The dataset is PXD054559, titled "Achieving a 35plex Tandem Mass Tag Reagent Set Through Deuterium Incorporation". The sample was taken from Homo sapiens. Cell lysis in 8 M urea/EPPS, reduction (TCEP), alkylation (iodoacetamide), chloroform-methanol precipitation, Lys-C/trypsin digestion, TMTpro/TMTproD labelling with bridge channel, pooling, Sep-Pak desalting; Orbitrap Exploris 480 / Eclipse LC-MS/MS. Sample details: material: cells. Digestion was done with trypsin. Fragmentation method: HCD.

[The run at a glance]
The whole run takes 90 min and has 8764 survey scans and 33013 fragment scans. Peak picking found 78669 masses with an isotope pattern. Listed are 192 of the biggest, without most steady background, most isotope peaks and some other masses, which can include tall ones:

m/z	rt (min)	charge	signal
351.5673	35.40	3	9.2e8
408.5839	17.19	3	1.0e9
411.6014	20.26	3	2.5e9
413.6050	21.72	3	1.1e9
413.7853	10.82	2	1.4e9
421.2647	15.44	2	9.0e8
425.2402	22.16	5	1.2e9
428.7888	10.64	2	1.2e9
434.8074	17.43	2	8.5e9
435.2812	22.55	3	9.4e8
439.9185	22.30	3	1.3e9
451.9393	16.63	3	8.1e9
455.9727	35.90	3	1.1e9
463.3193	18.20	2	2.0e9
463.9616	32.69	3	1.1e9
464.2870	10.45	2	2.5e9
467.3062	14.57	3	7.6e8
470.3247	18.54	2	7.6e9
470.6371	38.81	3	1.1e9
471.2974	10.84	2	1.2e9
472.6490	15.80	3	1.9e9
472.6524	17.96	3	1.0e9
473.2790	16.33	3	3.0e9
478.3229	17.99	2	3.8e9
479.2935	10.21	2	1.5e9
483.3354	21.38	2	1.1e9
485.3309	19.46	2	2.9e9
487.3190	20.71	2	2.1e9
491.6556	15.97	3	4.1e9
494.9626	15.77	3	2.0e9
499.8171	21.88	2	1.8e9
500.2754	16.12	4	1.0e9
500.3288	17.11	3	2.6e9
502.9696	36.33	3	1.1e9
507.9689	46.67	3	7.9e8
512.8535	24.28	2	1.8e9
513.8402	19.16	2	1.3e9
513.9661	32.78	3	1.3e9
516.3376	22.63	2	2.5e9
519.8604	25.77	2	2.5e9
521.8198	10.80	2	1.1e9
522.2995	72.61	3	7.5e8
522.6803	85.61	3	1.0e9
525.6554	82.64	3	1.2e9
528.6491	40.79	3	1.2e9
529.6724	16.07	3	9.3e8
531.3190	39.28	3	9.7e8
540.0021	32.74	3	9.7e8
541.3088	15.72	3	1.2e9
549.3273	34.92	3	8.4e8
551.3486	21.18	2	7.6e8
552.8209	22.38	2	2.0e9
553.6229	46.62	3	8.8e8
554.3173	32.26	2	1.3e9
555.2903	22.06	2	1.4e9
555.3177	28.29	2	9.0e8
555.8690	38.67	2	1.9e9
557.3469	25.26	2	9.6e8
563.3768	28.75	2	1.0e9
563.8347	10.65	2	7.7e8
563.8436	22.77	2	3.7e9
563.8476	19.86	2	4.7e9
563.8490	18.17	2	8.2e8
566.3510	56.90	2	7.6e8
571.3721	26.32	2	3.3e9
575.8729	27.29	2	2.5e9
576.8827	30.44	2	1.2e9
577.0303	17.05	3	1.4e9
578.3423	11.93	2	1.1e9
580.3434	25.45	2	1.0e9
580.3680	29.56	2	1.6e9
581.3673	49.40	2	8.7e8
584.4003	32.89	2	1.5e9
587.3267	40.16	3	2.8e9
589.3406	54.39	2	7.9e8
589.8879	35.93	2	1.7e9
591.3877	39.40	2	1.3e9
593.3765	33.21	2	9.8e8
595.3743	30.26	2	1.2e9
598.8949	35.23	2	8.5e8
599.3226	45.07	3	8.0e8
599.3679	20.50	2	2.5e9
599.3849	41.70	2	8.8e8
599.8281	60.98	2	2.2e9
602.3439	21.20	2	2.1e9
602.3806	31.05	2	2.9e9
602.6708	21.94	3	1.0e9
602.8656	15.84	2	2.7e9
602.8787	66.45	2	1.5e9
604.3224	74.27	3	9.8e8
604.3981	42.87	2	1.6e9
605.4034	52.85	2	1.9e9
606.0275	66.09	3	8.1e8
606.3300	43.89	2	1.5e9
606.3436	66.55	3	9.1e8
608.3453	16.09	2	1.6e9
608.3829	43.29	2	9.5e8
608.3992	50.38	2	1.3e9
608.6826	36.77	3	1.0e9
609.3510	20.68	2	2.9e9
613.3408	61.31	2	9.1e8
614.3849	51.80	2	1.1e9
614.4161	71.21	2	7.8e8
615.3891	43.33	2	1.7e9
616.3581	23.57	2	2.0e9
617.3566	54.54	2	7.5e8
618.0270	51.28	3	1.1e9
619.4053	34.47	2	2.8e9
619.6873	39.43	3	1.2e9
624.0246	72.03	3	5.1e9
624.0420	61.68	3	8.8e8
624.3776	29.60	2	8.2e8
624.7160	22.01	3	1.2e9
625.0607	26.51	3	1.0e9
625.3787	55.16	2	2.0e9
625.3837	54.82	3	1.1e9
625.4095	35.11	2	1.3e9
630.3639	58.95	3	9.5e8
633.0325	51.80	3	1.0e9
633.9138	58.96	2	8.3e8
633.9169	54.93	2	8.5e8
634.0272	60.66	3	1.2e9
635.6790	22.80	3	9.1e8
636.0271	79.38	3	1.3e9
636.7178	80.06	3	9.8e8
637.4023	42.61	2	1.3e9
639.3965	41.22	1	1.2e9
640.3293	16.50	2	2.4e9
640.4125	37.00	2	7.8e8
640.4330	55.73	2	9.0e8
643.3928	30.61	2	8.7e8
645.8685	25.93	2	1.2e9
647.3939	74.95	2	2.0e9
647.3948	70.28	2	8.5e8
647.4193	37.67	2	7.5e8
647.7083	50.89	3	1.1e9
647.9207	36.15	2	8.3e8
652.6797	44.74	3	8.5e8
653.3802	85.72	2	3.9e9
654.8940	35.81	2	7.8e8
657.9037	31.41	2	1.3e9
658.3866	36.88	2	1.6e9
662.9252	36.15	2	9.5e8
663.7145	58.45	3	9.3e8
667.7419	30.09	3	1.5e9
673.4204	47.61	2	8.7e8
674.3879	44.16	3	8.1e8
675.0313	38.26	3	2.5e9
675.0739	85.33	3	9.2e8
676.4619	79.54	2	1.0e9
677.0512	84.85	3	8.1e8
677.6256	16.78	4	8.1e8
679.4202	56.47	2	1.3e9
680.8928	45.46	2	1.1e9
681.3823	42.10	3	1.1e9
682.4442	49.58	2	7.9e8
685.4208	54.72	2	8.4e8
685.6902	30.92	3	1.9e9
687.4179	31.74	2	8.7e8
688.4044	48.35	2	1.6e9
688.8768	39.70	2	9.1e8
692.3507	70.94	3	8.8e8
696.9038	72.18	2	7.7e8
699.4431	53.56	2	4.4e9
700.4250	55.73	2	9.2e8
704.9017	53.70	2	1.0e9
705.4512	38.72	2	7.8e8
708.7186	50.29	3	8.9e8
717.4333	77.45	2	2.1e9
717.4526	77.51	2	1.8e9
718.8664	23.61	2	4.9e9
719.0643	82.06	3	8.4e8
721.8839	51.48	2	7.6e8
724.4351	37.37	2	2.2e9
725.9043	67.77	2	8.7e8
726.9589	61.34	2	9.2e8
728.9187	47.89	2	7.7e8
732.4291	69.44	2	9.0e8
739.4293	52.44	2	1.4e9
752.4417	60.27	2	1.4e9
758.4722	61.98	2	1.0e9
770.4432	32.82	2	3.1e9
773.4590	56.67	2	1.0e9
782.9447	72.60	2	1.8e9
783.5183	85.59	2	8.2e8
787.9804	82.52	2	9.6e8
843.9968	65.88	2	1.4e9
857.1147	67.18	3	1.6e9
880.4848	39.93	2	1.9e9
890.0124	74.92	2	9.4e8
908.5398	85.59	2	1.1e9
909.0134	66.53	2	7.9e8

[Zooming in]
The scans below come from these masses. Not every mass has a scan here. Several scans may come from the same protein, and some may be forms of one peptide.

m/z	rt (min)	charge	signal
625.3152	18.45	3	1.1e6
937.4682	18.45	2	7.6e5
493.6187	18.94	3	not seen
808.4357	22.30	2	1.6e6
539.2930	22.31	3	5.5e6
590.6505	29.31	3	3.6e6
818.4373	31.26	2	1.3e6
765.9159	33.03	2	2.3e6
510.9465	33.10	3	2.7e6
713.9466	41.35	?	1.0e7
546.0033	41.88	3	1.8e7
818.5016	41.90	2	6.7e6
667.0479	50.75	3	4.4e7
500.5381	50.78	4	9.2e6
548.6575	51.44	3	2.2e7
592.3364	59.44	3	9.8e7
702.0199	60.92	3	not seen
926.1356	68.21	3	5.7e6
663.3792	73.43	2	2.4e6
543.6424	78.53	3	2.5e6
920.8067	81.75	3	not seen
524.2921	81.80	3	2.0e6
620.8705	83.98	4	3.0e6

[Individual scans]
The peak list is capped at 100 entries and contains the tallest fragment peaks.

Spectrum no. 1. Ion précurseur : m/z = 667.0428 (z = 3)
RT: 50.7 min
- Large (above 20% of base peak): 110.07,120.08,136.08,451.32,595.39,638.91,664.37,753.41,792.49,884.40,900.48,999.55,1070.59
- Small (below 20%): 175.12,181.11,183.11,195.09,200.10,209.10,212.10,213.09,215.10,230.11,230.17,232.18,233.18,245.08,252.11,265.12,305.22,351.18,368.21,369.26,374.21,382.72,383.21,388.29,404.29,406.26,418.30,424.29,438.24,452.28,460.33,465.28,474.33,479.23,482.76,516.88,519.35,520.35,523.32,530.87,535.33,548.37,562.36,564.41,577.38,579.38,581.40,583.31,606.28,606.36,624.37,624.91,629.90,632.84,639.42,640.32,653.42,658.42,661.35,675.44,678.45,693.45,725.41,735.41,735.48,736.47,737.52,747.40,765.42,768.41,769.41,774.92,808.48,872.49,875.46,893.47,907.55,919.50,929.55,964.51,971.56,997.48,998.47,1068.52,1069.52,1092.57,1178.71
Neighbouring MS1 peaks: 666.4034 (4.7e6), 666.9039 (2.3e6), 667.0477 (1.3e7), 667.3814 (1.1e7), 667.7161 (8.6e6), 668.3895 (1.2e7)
Suggested sequence: (tmtpro)-FATEFVAHGGVQK(tmtpro) (0.90)
From: DDB1- and CUL4-associated factor 1 (DCAF1, Q9Y4B6)
Fragment matches: 110.07: imm. H, 120.08: imm. F, 181.11: internal AH-CO, 195.09: internal HG, 209.10: internal AH, 252.11: internal HGG, 305.22: tag ion, 351.18: internal HGGV, 424.29: a1, 451.32: y1, 452.28: b1, 465.28: y6^2+, 523.32: b2, 562.36: y2-NH3, 579.38: y2, 606.36: b3-H2O, 624.37: b3, 632.84: b9^2+, 661.35: b10^2+, 678.45: y3, 725.41: a4, 735.41: b4-H2O, 735.48: y4, 753.41: b4, 774.92: b12^2+, 792.49: y5, 872.49: a5, 900.48: b5, 929.55: y6, 971.56: a6, 999.55: b6, 1070.59: b7

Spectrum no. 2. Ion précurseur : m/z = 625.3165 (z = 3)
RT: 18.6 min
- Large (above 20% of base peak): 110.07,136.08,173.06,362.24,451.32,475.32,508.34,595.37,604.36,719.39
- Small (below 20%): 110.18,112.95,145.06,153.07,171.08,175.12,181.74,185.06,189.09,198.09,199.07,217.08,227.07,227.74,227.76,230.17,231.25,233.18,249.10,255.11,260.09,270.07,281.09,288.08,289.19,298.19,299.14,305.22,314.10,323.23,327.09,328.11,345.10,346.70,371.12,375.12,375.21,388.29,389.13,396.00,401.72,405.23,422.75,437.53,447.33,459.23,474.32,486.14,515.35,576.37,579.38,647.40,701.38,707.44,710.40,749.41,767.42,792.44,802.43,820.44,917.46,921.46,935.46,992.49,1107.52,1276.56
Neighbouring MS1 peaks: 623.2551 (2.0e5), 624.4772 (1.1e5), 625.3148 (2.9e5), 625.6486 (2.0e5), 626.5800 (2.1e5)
Suggested sequence: (tmtpro)-GLEDTDGDGDSGK(tmtpro) (0.99)
From: ATP-dependent RNA helicase DDX51 (DDX51, Q8N8A6)
Fragment matches: 145.06: internal SG, 173.06: internal DG, 189.09: internal DT-CO, 199.07: internal DT-H2O, 217.08: internal DT, 260.09: internal GDS, 288.08: internal DGD, 289.19: y3-H2O^2+, 298.19: y3^2+, 305.22: tag ion, 345.10: internal DGDG, 346.70: y4-H2O^2+, 362.24: b1, 375.12: internal DGDS, 375.21: y5-H2O^2+, 447.33: a2, 451.32: y1, 475.32: b2, 508.34: y2, 576.37: a3, 595.37: y3, 604.36: b3, 701.38: b4-H2O, 710.40: y4, 719.39: b4, 749.41: y5-H2O, 767.42: y5, 792.44: a5, 802.43: b5-H2O, 820.44: b5, 917.46: b6-H2O, 921.46: y7-H2O, 935.46: b6, 992.49: b7, 1107.52: b8

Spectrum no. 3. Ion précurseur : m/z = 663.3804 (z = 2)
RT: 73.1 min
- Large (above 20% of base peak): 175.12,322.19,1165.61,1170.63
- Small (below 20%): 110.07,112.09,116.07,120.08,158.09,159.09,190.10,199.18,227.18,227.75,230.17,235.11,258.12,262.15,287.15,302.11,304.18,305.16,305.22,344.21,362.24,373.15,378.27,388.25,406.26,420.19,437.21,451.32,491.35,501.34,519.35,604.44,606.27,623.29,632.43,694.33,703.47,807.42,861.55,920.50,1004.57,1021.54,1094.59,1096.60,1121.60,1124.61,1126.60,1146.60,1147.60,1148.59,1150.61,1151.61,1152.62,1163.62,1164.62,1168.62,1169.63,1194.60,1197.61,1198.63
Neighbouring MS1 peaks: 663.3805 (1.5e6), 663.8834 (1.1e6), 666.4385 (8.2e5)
Suggested sequence: (tmtpro)-TIIAWDFR (0.99)
From: WD repeat-containing protein 25 (WDR25, Q64LD2)
Fragment matches: 112.09: imm. R-NH3, 120.08: imm. F, 158.09: y1-NH3, 159.09: imm. W, 175.12: y1, 199.18: internal II-CO, 227.18: internal II, 258.12: internal AW, 302.11: internal WD, 304.18: y2-H2O, 305.16: y2-NH3, 305.22: tag ion, 322.19: y2, 373.15: internal AWD, 378.27: a1, 406.26: b1, 420.19: y3-NH3, 437.21: y3, 491.35: a2, 501.34: b2-H2O, 519.35: b2, 604.44: a3, 606.27: y4-NH3, 623.29: y4, 632.43: b3, 694.33: y5, 703.47: b4, 807.42: y6, 920.50: y7, 1004.57: b6

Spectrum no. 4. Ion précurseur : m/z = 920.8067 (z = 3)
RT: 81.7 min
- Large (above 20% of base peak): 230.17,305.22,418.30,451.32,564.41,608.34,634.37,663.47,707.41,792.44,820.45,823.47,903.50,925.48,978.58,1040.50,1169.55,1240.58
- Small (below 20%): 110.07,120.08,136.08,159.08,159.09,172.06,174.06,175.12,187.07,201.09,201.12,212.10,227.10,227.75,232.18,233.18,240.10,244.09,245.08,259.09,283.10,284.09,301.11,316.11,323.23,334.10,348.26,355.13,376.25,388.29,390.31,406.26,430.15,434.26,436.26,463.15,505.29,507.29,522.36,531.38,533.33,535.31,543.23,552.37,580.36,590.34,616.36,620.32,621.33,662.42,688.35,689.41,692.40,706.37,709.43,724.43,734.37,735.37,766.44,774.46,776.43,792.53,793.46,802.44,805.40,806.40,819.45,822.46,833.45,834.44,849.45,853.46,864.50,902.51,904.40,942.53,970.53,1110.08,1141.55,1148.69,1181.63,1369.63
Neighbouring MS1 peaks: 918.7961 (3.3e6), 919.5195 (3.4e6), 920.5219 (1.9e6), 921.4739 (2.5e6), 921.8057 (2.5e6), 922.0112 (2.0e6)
Suggested sequence: (tmtpro)-MATVW(diox)DEAEQDGIGEEVLK(tmtpro) (0.90)
From: 26S proteasome regulatory subunit 6A (PSMC3, P17980)
Fragment matches: 159.09: imm. W, 301.11: internal QDG, 305.22: tag ion, 316.11: internal DEA, 436.26: b1, 451.32: y1, 463.15: internal W(diox)DE, 507.29: b2, 564.41: y2, 608.34: b3, 663.47: y3, 707.41: b4, 925.48: b5, 978.58: y6, 1040.50: b6, 1141.55: a7, 1148.69: y8, 1169.55: b7, 1240.58: b8, 1369.63: b9

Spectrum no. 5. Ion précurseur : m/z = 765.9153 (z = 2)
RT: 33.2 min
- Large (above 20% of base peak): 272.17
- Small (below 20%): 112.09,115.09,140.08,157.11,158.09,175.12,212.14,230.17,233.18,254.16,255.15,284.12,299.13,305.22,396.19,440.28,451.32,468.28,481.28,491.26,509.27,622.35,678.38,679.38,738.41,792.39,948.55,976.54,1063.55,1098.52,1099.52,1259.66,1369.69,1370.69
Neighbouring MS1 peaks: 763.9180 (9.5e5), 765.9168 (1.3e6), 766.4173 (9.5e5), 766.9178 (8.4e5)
Suggested sequence: (tmtpro)-YPGGSPIPADPR (0.99)
From: Uncharacterized protein KIAA1671 (KIAA1671, Q9BY89)
Fragment matches: 112.09: imm. R-NH3, 157.11: y1-H2O, 158.09: y1-NH3, 175.12: y1, 254.16: y2-H2O, 255.15: y2-NH3, 272.17: y2, 284.12: internal PAD, 299.13: internal PGGS, 305.22: tag ion, 396.19: internal PGGSP, 440.28: a1, 468.28: b1, 509.27: internal PGGSPI, 622.35: b3, 679.38: b4, 948.55: a7, 976.54: b7, 1063.55: y11, 1259.66: b10

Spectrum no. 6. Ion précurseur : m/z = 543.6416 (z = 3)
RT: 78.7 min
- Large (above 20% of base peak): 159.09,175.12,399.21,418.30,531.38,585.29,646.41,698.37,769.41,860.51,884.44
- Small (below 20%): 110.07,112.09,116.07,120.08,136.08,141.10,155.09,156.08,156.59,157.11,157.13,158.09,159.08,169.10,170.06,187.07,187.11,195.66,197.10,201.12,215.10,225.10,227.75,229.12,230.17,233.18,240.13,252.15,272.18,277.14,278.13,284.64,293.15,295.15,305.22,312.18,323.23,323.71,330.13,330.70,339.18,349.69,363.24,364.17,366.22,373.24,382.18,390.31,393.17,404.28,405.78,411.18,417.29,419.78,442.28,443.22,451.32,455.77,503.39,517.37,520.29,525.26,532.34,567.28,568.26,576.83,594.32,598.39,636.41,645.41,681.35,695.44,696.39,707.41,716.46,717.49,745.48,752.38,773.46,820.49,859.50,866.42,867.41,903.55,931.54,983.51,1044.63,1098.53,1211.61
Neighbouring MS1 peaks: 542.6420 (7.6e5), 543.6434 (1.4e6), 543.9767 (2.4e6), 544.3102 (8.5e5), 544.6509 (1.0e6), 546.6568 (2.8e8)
Suggested sequence: (tmtpro)-IIDVDALWSHR (0.99)
From: Uncharacterized protein KIAA1671 (KIAA1671, Q9BY89)
Fragment matches: 110.07: imm. H, 112.09: imm. R-NH3, 156.59: y2^2+, 157.11: y1-H2O, 158.09: y1-NH3, 159.08: internal DA-CO, 159.09: imm. W, 175.12: y1, 187.07: internal DA, 187.11: internal DV-CO, 197.10: internal SH-CO, 201.12: internal ID-CO, 215.10: internal DV, 225.10: internal SH, 229.12: internal ID, 284.64: y4-NH3^2+, 293.15: y4^2+, 295.15: y2-NH3, 305.22: tag ion, 312.18: y2, 330.13: internal DVD, 349.69: y5^2+, 382.18: y3-NH3, 390.31: a1, 393.17: internal WSH-H2O, 399.21: y3, 411.18: internal WSH, 418.30: b1, 443.22: internal IDVD, 503.39: a2, 531.38: b2, 567.28: y4-H2O, 568.26: y4-NH3, 585.29: y4, 646.41: b3, 681.35: y5-NH3, 698.37: y5, 717.49: a4, 745.48: b4, 752.38: y6-NH3, 769.41: y6, 860.51: b5, 866.42: y7-H2O, 867.41: y7-NH3, 884.44: y7, 903.55: a6, 931.54: b6, 983.51: y8, 1044.63: b7, 1098.53: y9, 1211.61: y10

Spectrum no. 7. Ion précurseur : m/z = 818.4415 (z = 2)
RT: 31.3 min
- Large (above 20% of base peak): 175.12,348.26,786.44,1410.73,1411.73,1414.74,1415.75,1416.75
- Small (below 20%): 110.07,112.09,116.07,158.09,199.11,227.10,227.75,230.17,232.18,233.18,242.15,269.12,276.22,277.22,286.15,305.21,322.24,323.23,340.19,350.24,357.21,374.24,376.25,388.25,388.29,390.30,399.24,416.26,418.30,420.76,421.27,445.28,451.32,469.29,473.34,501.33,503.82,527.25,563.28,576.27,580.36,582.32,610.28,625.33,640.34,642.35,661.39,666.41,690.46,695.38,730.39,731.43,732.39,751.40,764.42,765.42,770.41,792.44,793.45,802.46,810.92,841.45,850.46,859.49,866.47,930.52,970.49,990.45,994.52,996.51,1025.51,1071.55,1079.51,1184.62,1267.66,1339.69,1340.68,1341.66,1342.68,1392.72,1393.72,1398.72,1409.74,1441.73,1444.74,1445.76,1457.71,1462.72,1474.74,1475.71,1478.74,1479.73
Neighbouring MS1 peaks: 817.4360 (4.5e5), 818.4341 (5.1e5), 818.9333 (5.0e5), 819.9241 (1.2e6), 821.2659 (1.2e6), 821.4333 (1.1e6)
Suggested sequence: (tmtpro)-M(ox)LTEAGAPELQR (0.99)
From: ATP-dependent RNA helicase DDX51 (DDX51, Q8N8A6)
Fragment matches: 112.09: imm. R-NH3, 158.09: y1-NH3, 175.12: y1, 286.15: y2-NH3, 305.21: tag ion, 399.24: y3-NH3, 416.26: y3, 501.33: b2-CH4SO, 625.33: y5-NH3, 642.35: y5, 695.38: y6-H2O, 731.43: b4-CH4SO, 770.41: y7, 786.44: p-CH4SO^2+, 802.46: b5-CH4SO, 841.45: y8, 859.49: b6-CH4SO, 866.47: b5, 930.52: b7-CH4SO, 970.49: y9, 994.52: b7, 1071.55: y10, 1184.62: y11, 1444.74: b11-NH3

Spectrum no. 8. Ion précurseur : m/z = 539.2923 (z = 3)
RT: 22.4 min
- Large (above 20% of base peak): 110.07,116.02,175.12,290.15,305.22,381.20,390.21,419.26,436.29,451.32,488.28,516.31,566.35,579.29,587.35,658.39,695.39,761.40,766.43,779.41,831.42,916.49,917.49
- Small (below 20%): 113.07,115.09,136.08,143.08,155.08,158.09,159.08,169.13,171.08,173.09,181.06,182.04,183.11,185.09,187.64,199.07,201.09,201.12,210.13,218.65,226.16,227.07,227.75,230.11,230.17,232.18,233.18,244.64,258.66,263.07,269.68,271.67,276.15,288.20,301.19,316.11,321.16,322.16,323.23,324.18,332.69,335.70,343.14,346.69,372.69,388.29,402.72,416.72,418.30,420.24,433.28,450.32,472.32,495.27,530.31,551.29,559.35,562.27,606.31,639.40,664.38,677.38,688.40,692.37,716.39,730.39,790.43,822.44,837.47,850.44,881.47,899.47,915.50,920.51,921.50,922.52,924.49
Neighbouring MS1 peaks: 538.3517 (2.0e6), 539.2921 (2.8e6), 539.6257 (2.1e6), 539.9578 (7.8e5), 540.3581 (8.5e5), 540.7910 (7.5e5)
Suggested sequence: (tmtpro)-NC(cam)LSAAEDK(tmtpro) (0.99)
From: Core histone macro-H2A.2 (MACROH2A2, Q9P0M6)
Fragment matches: 226.16: y1^2+, 230.11: internal SAA, 305.22: tag ion, 316.11: internal AED, 419.26: b1, 451.32: y1, 551.29: a2, 562.27: b2-NH3, 566.35: y2, 579.29: b2, 664.38: a3, 677.38: y3-H2O, 692.37: b3, 695.39: y3, 761.40: b4-H2O, 766.43: y4, 779.41: b4, 822.44: a5, 837.47: y5, 850.44: b5, 924.49: y6

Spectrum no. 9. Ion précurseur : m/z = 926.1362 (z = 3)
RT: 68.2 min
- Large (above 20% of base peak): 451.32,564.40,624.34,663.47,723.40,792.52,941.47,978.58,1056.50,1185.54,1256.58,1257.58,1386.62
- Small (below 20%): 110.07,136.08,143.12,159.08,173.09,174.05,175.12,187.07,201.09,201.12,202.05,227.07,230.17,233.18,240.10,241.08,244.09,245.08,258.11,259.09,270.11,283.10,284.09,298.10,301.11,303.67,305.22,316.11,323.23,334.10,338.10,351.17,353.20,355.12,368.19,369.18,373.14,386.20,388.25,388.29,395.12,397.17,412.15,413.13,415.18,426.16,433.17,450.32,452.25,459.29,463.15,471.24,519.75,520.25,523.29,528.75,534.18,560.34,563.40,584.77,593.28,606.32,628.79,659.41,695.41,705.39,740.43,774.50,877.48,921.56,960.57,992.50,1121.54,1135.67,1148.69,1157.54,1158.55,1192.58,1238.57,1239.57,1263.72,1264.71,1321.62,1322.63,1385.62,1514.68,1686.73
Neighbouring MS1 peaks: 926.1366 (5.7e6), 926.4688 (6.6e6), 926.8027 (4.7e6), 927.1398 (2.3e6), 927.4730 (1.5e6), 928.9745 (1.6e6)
Compared with scan 4, this peptide measures about 15.99 Da heavier. Shared peaks include that scan's y1, y2, y3, y6 and y8. Moved by the same mass: scan 4's b1 to 452.25, b2 to 523.29, b3 to 624.34, b4 to 723.40, b5 to 941.47.
Suggested sequence: (tmtpro)-M(ox)ATVW(diox)DEAEQDGIGEEVLK(tmtpro) (0.90)
From: 26S proteasome regulatory subunit 6A (PSMC3, P17980)
Fragment matches: 159.08: internal GE-CO, 173.09: internal AT, 187.07: internal GE, 201.09: internal EA, 201.12: internal TV, 227.07: internal DE-H2O, 240.10: internal EQ-H2O, 241.08: internal EE-H2O, 244.09: internal QD, 245.08: internal DE, 258.11: internal EQ, 259.09: internal EE, 298.10: internal DEA-H2O, 301.11: internal QDG, 305.22: tag ion, 316.11: internal DEA, 334.10: internal W(diox)D, 355.12: internal EQD-H2O, 373.14: internal EQD, 415.18: internal GEEV, 433.17: internal VW(diox)D, 451.32: y1, 452.25: b1, 459.29: b2-CH4SO, 463.15: internal W(diox)DE, 523.29: b2, 534.18: internal W(diox)DEA, 560.34: b3-CH4SO, 564.40: y2, 606.32: b3-H2O, 624.34: b3, 659.41: b4-CH4SO, 663.47: y3, 695.41: a4, 705.39: b4-H2O, 723.40: b4, 774.50: y4-H2O, 792.52: y4, 877.48: b5-CH4SO, 921.56: y5, 941.47: b5, 960.57: y6-H2O, 978.58: y6, 992.50: b6-CH4SO, 1056.50: b6, 1121.54: b7-CH4SO, 1148.69: y8, 1157.54: a7, 1158.55: a7 M+1, 1185.54: b7, 1192.58: b8-CH4SO, 1238.57: b8-H2O, 1239.57: b8-H2O M+1, 1256.58: b8, 1257.58: b8 M+1, 1263.72: y9, 1264.71: y9 M+1, 1321.62: b9-CH4SO, 1322.63: b9-CH4SO M+1, 1385.62: b9, 1386.62: b9 M+1

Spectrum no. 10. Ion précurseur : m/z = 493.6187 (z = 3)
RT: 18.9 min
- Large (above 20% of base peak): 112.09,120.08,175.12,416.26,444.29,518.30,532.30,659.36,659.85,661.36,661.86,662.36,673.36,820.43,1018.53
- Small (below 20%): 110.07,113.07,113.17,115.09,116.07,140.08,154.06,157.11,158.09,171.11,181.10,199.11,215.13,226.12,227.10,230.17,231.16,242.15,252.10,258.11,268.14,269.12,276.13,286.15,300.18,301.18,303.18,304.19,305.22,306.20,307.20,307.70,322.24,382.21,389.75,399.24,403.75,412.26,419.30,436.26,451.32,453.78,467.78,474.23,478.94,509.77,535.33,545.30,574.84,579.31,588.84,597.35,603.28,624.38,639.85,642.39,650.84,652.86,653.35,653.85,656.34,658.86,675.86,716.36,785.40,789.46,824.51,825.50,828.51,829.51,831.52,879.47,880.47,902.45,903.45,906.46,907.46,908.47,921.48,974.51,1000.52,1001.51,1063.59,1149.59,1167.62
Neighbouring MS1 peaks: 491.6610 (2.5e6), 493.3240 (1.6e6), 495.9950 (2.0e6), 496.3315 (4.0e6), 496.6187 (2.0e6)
Suggested sequence: (tmtpro)-RPTFQELQR (0.99)
From: tRNA endonuclease ANKZF1 (ANKZF1, Q9H8Y5)
Fragment matches: 112.09: imm. R-NH3, 120.08: imm. F, 157.11: y1-H2O, 158.09: y1-NH3, 171.11: internal PT-CO, 175.12: y1, 181.10: internal PT-H2O, 199.11: internal PT, 231.16: b1^2+, 242.15: internal LQ, 258.11: internal QE, 276.13: internal FQ, 286.15: y2-NH3, 303.18: y2, 305.22: tag ion, 399.24: y3-NH3, 403.75: b4^2+, 416.26: y3, 467.78: b5^2+, 474.23: internal PTFQ, 509.77: y8^2+, 532.30: b6^2+, 545.30: y4, 588.84: b7^2+, 603.28: internal PTFQE, 642.39: b3-NH3, 656.34: y5-NH3, 673.36: y5, 716.36: internal PTFQEL, 789.46: b4-NH3, 820.43: y6, 921.48: y7, 1000.52: y8-H2O, 1001.51: y8-NH3, 1018.53: y8, 1063.59: b6

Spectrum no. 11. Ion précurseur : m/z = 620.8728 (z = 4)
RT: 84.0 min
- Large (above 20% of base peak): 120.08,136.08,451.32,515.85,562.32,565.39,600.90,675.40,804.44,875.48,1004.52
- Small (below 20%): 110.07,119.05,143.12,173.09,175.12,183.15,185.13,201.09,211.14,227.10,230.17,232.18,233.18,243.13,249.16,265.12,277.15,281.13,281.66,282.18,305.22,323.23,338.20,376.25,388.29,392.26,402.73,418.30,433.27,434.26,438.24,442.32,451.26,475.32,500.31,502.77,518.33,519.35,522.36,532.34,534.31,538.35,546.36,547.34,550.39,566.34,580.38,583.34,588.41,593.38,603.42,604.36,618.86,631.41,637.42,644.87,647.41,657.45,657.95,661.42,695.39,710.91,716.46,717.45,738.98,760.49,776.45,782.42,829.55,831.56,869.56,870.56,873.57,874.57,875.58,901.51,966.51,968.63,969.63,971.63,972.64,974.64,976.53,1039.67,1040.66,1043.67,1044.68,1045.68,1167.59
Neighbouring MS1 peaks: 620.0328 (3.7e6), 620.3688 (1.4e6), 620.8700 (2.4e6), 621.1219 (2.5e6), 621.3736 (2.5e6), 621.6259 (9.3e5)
Suggested sequence: (tmtpro)-QELEAEYLAVFK(tmtpro)K(tmtpro) (0.99)
From: Sorting nexin-5 (SNX5, Q9Y5X3)
Fragment matches: 120.08: imm. F, 136.08: imm. Y, 173.09: internal EA-CO, 185.13: internal LA, 201.09: internal EA, 243.13: internal EL, 249.16: internal YL-CO, 277.15: internal YL, 305.22: tag ion, 433.27: b1, 442.32: y2^2+, 451.32: y1, 515.85: y3^2+, 562.32: b2, 565.39: y4^2+, 580.38: internal FK(tmtpro), 600.90: y5^2+, 647.41: a3, 657.45: y6^2+, 657.95: y6^2+ M+1, 675.40: b3, 738.98: y7^2+, 776.45: a4, 804.44: b4, 875.48: b5, 976.53: a6, 1004.52: b6, 1167.59: b7

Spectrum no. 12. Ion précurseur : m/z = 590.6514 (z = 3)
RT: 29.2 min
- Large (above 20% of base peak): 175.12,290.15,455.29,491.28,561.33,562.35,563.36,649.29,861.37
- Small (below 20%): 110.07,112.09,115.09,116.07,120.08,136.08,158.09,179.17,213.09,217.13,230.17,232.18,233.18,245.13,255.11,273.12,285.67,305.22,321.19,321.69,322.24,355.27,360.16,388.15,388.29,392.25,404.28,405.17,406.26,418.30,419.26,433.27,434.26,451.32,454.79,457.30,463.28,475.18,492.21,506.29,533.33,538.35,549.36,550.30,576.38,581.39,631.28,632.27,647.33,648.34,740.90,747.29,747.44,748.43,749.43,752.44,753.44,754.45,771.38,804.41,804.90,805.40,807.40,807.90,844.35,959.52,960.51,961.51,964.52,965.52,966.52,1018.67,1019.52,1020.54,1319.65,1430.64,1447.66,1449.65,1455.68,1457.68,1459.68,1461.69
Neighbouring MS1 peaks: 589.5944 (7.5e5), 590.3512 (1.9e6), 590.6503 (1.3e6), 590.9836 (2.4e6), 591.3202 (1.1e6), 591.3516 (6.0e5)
Suggested sequence: (tmtpro)-K(tmtpro)GDPDPFDDR (0.98)
From: DDB1- and CUL4-associated factor 1 (DCAF1, Q9Y4B6)
Fragment matches: 112.09: imm. R-NH3, 120.08: imm. F, 158.09: y1-NH3, 175.12: y1, 213.09: internal DP, 217.13: internal PF-CO, 245.13: internal PF, 273.12: y2-NH3, 290.15: y2, 305.22: tag ion, 360.16: internal DPF, 388.15: y3-NH3, 405.17: y3, 455.29: b3^2+, 475.18: internal DPFD, 561.33: b5^2+, 631.28: y5-H2O, 632.27: y5-NH3, 649.29: y5, 740.90: b8^2+, 747.29: y6-NH3, 844.35: y7-NH3, 861.37: y7

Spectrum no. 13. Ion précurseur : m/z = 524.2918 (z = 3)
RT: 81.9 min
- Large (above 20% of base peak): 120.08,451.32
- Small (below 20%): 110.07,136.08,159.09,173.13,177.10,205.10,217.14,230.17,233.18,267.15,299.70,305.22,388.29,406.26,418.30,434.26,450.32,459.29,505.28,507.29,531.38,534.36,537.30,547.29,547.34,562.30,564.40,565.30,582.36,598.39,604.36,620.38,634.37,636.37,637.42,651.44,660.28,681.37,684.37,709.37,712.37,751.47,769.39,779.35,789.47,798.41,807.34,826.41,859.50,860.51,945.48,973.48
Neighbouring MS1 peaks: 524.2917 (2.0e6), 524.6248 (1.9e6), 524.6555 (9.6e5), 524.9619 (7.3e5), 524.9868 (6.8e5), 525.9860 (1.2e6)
Suggested sequence: (tmtpro)-EMFGGFFK(tmtpro) (0.99)
From: Sorting nexin-5 (SNX5, Q9Y5X3)
Fragment matches: 120.08: imm. F, 177.10: internal FG-CO, 205.10: internal FG, 299.70: y2^2+, 305.22: tag ion, 406.26: a1, 434.26: b1, 451.32: y1, 537.30: a2, 547.29: b2-H2O, 565.30: b2, 598.39: y2, 684.37: a3, 712.37: b3, 769.39: b4, 798.41: a5, 826.41: b5, 859.50: y5, 945.48: a6, 973.48: b6

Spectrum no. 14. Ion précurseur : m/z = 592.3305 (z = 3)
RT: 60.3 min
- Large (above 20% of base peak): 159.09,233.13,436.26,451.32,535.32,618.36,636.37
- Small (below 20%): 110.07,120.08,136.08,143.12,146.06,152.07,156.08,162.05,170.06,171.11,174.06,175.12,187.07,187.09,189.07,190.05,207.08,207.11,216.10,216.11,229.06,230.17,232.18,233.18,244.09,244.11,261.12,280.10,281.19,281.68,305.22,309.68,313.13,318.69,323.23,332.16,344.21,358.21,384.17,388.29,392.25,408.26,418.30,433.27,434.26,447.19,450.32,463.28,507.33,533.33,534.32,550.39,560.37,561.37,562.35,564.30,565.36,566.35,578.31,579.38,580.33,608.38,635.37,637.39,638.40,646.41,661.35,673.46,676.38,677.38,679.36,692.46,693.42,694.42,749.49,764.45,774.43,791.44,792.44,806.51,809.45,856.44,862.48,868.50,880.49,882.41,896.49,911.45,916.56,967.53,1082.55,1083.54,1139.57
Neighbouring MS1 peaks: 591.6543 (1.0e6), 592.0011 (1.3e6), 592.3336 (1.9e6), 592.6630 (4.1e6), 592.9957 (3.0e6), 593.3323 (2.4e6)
Suggested sequence: (tmtpro)-MVTPYANGWK(tmtpro) (0.99)
From: RNA binding protein fox-1 homolog 2 (RBFOX2, O43251)
Fragment matches: 136.08: imm. Y, 159.09: imm. W, 216.11: internal GW-CO, 233.13: internal PY-CO, 244.11: internal GW, 261.12: internal PY, 305.22: tag ion, 332.16: internal PYA, 408.26: a1, 436.26: b1, 451.32: y1, 507.33: a2, 535.32: b2, 608.38: a3, 618.36: b3-H2O, 636.37: b3, 694.42: y3, 791.44: y4-NH3, 862.48: y5-NH3, 868.50: a5, 896.49: b5, 967.53: b6

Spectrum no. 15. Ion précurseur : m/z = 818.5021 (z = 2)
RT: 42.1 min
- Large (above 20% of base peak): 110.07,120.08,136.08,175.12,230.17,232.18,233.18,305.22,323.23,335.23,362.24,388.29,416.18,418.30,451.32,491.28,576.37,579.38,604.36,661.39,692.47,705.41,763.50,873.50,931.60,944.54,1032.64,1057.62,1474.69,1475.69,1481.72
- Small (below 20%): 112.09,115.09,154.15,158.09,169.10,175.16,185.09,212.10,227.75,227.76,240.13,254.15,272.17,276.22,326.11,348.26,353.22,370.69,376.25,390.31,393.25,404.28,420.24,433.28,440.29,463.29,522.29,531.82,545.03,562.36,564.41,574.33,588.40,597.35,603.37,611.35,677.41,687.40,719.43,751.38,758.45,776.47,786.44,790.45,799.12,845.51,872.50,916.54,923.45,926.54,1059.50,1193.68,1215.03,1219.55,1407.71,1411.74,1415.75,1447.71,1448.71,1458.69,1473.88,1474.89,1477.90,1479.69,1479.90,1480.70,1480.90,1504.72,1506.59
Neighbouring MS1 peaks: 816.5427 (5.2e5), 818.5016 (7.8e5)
Suggested sequence: (tmtpro)-GEITPAAIQK(tmtpro) (0.99)
From: Protein SSXT (SS18, Q15532)
Fragment matches: 240.13: internal PAA, 305.22: tag ion, 353.22: internal PAAI, 362.24: b1, 451.32: y1, 463.29: a2, 491.28: b2, 562.36: y2-NH3, 576.37: a3, 579.38: y2, 604.36: b3, 677.41: a4, 687.40: b4-H2O, 692.47: y3, 705.41: b4, 763.50: y4, 845.51: a6, 873.50: b6, 916.54: a7, 931.60: y6, 944.54: b7, 1032.64: y7, 1057.62: b8

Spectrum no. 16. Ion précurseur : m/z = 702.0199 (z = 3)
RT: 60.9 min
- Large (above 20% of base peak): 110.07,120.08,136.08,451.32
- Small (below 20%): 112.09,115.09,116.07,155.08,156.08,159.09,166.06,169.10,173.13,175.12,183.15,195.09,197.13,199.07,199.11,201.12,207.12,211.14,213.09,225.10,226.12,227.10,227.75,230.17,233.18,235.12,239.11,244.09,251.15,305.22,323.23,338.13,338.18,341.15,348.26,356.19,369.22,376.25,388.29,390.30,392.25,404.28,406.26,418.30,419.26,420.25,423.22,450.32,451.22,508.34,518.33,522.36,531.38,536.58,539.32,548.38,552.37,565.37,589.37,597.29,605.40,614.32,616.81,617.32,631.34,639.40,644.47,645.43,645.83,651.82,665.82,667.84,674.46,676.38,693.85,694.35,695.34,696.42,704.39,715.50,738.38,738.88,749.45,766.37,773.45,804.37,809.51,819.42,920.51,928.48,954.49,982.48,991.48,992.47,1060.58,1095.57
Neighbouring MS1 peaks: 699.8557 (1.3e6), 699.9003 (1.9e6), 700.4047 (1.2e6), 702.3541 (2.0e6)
Suggested sequence: (tmtpro)-NVADDYIHTAAC(cam)LHSL (0.90)
From: Sorting nexin-5 (SNX5, Q9Y5X3)
Fragment matches: 110.07: imm. H, 136.08: imm. Y, 201.12: y2-H2O, 305.22: tag ion, 338.18: y3-H2O, 356.19: y3, 419.26: b1, 518.33: b2, 589.37: b3, 616.81: b8^2+, 617.32: b8^2+ M+1, 693.85: b10-H2O^2+, 694.35: b10-NH3^2+, 704.39: b4, 738.38: b11^2+, 738.88: b11^2+ M+1, 819.42: b5, 954.49: a6, 982.48: b6, 991.48: y9-H2O, 1095.57: b7

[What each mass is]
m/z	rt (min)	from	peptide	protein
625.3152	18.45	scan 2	(tmtpro)-GLEDTDGDGDSGK(tmtpro)	DDX51
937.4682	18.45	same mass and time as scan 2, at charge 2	(tmtpro)-GLEDTDGDGDSGK(tmtpro)	DDX51
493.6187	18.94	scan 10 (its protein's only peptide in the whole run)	(tmtpro)-RPTFQELQR	ANKZF1 (rests on one peptide)
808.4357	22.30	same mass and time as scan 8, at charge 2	(tmtpro)-NC(cam)LSAAEDK(tmtpro)	MACROH2A2
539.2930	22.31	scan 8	(tmtpro)-NC(cam)LSAAEDK(tmtpro)	MACROH2A2
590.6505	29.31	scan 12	(tmtpro)-K(tmtpro)GDPDPFDDR	DCAF1
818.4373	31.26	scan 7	(tmtpro)-M(ox)LTEAGAPELQR	DDX51
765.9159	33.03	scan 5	(tmtpro)-YPGGSPIPADPR	KIAA1671
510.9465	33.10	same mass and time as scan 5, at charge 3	(tmtpro)-YPGGSPIPADPR	KIAA1671
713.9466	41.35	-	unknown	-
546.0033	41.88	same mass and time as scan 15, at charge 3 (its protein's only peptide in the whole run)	(tmtpro)-GEITPAAIQK(tmtpro)	SS18 (rests on one peptide)
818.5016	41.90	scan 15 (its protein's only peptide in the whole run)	(tmtpro)-GEITPAAIQK(tmtpro)	SS18 (rests on one peptide)
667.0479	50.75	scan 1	(tmtpro)-FATEFVAHGGVQK(tmtpro)	DCAF1
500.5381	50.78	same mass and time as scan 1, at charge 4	(tmtpro)-FATEFVAHGGVQK(tmtpro)	DCAF1
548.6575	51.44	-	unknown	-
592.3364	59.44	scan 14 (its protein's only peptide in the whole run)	(tmtpro)-MVTPYANGWK(tmtpro)	RBFOX2 (rests on one peptide)
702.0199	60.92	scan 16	(tmtpro)-NVADDYIHTAAC(cam)LHSL	SNX5
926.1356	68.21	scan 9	(tmtpro)-M(ox)ATVW(diox)DEAEQDGIGEEVLK(tmtpro)	PSMC3
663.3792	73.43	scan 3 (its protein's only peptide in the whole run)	(tmtpro)-TIIAWDFR	WDR25 (rests on one peptide)
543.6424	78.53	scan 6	(tmtpro)-IIDVDALWSHR	KIAA1671
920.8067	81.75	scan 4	(tmtpro)-MATVW(diox)DEAEQDGIGEEVLK(tmtpro)	PSMC3
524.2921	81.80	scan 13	(tmtpro)-EMFGGFFK(tmtpro)	SNX5
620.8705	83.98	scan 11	(tmtpro)-QELEAEYLAVFK(tmtpro)K(tmtpro)	SNX5

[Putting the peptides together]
- Scans 1 and 12: 2 peptides of DDB1- and CUL4-associated factor 1 (DCAF1, Q9Y4B6). These scans cover residues 51-60 and 387-399 of its 1507 residues.
- Scans 2 and 7: 2 peptides of ATP-dependent RNA helicase DDX51 (DDX51, Q8N8A6). These scans cover residues 460-472 and 620-631 of its 666 residues.
- Scans 5 and 6: 2 peptides of Uncharacterized protein KIAA1671 (KIAA1671, Q9BY89). These scans cover residues 1124-1134 and 1308-1319 of its 1806 residues.
- Scans 11, 13 and 16: 3 peptides of Sorting nexin-5 (SNX5, Q9Y5X3). These scans cover residues 126-138, 181-188 and 239-254 of its 404 residues.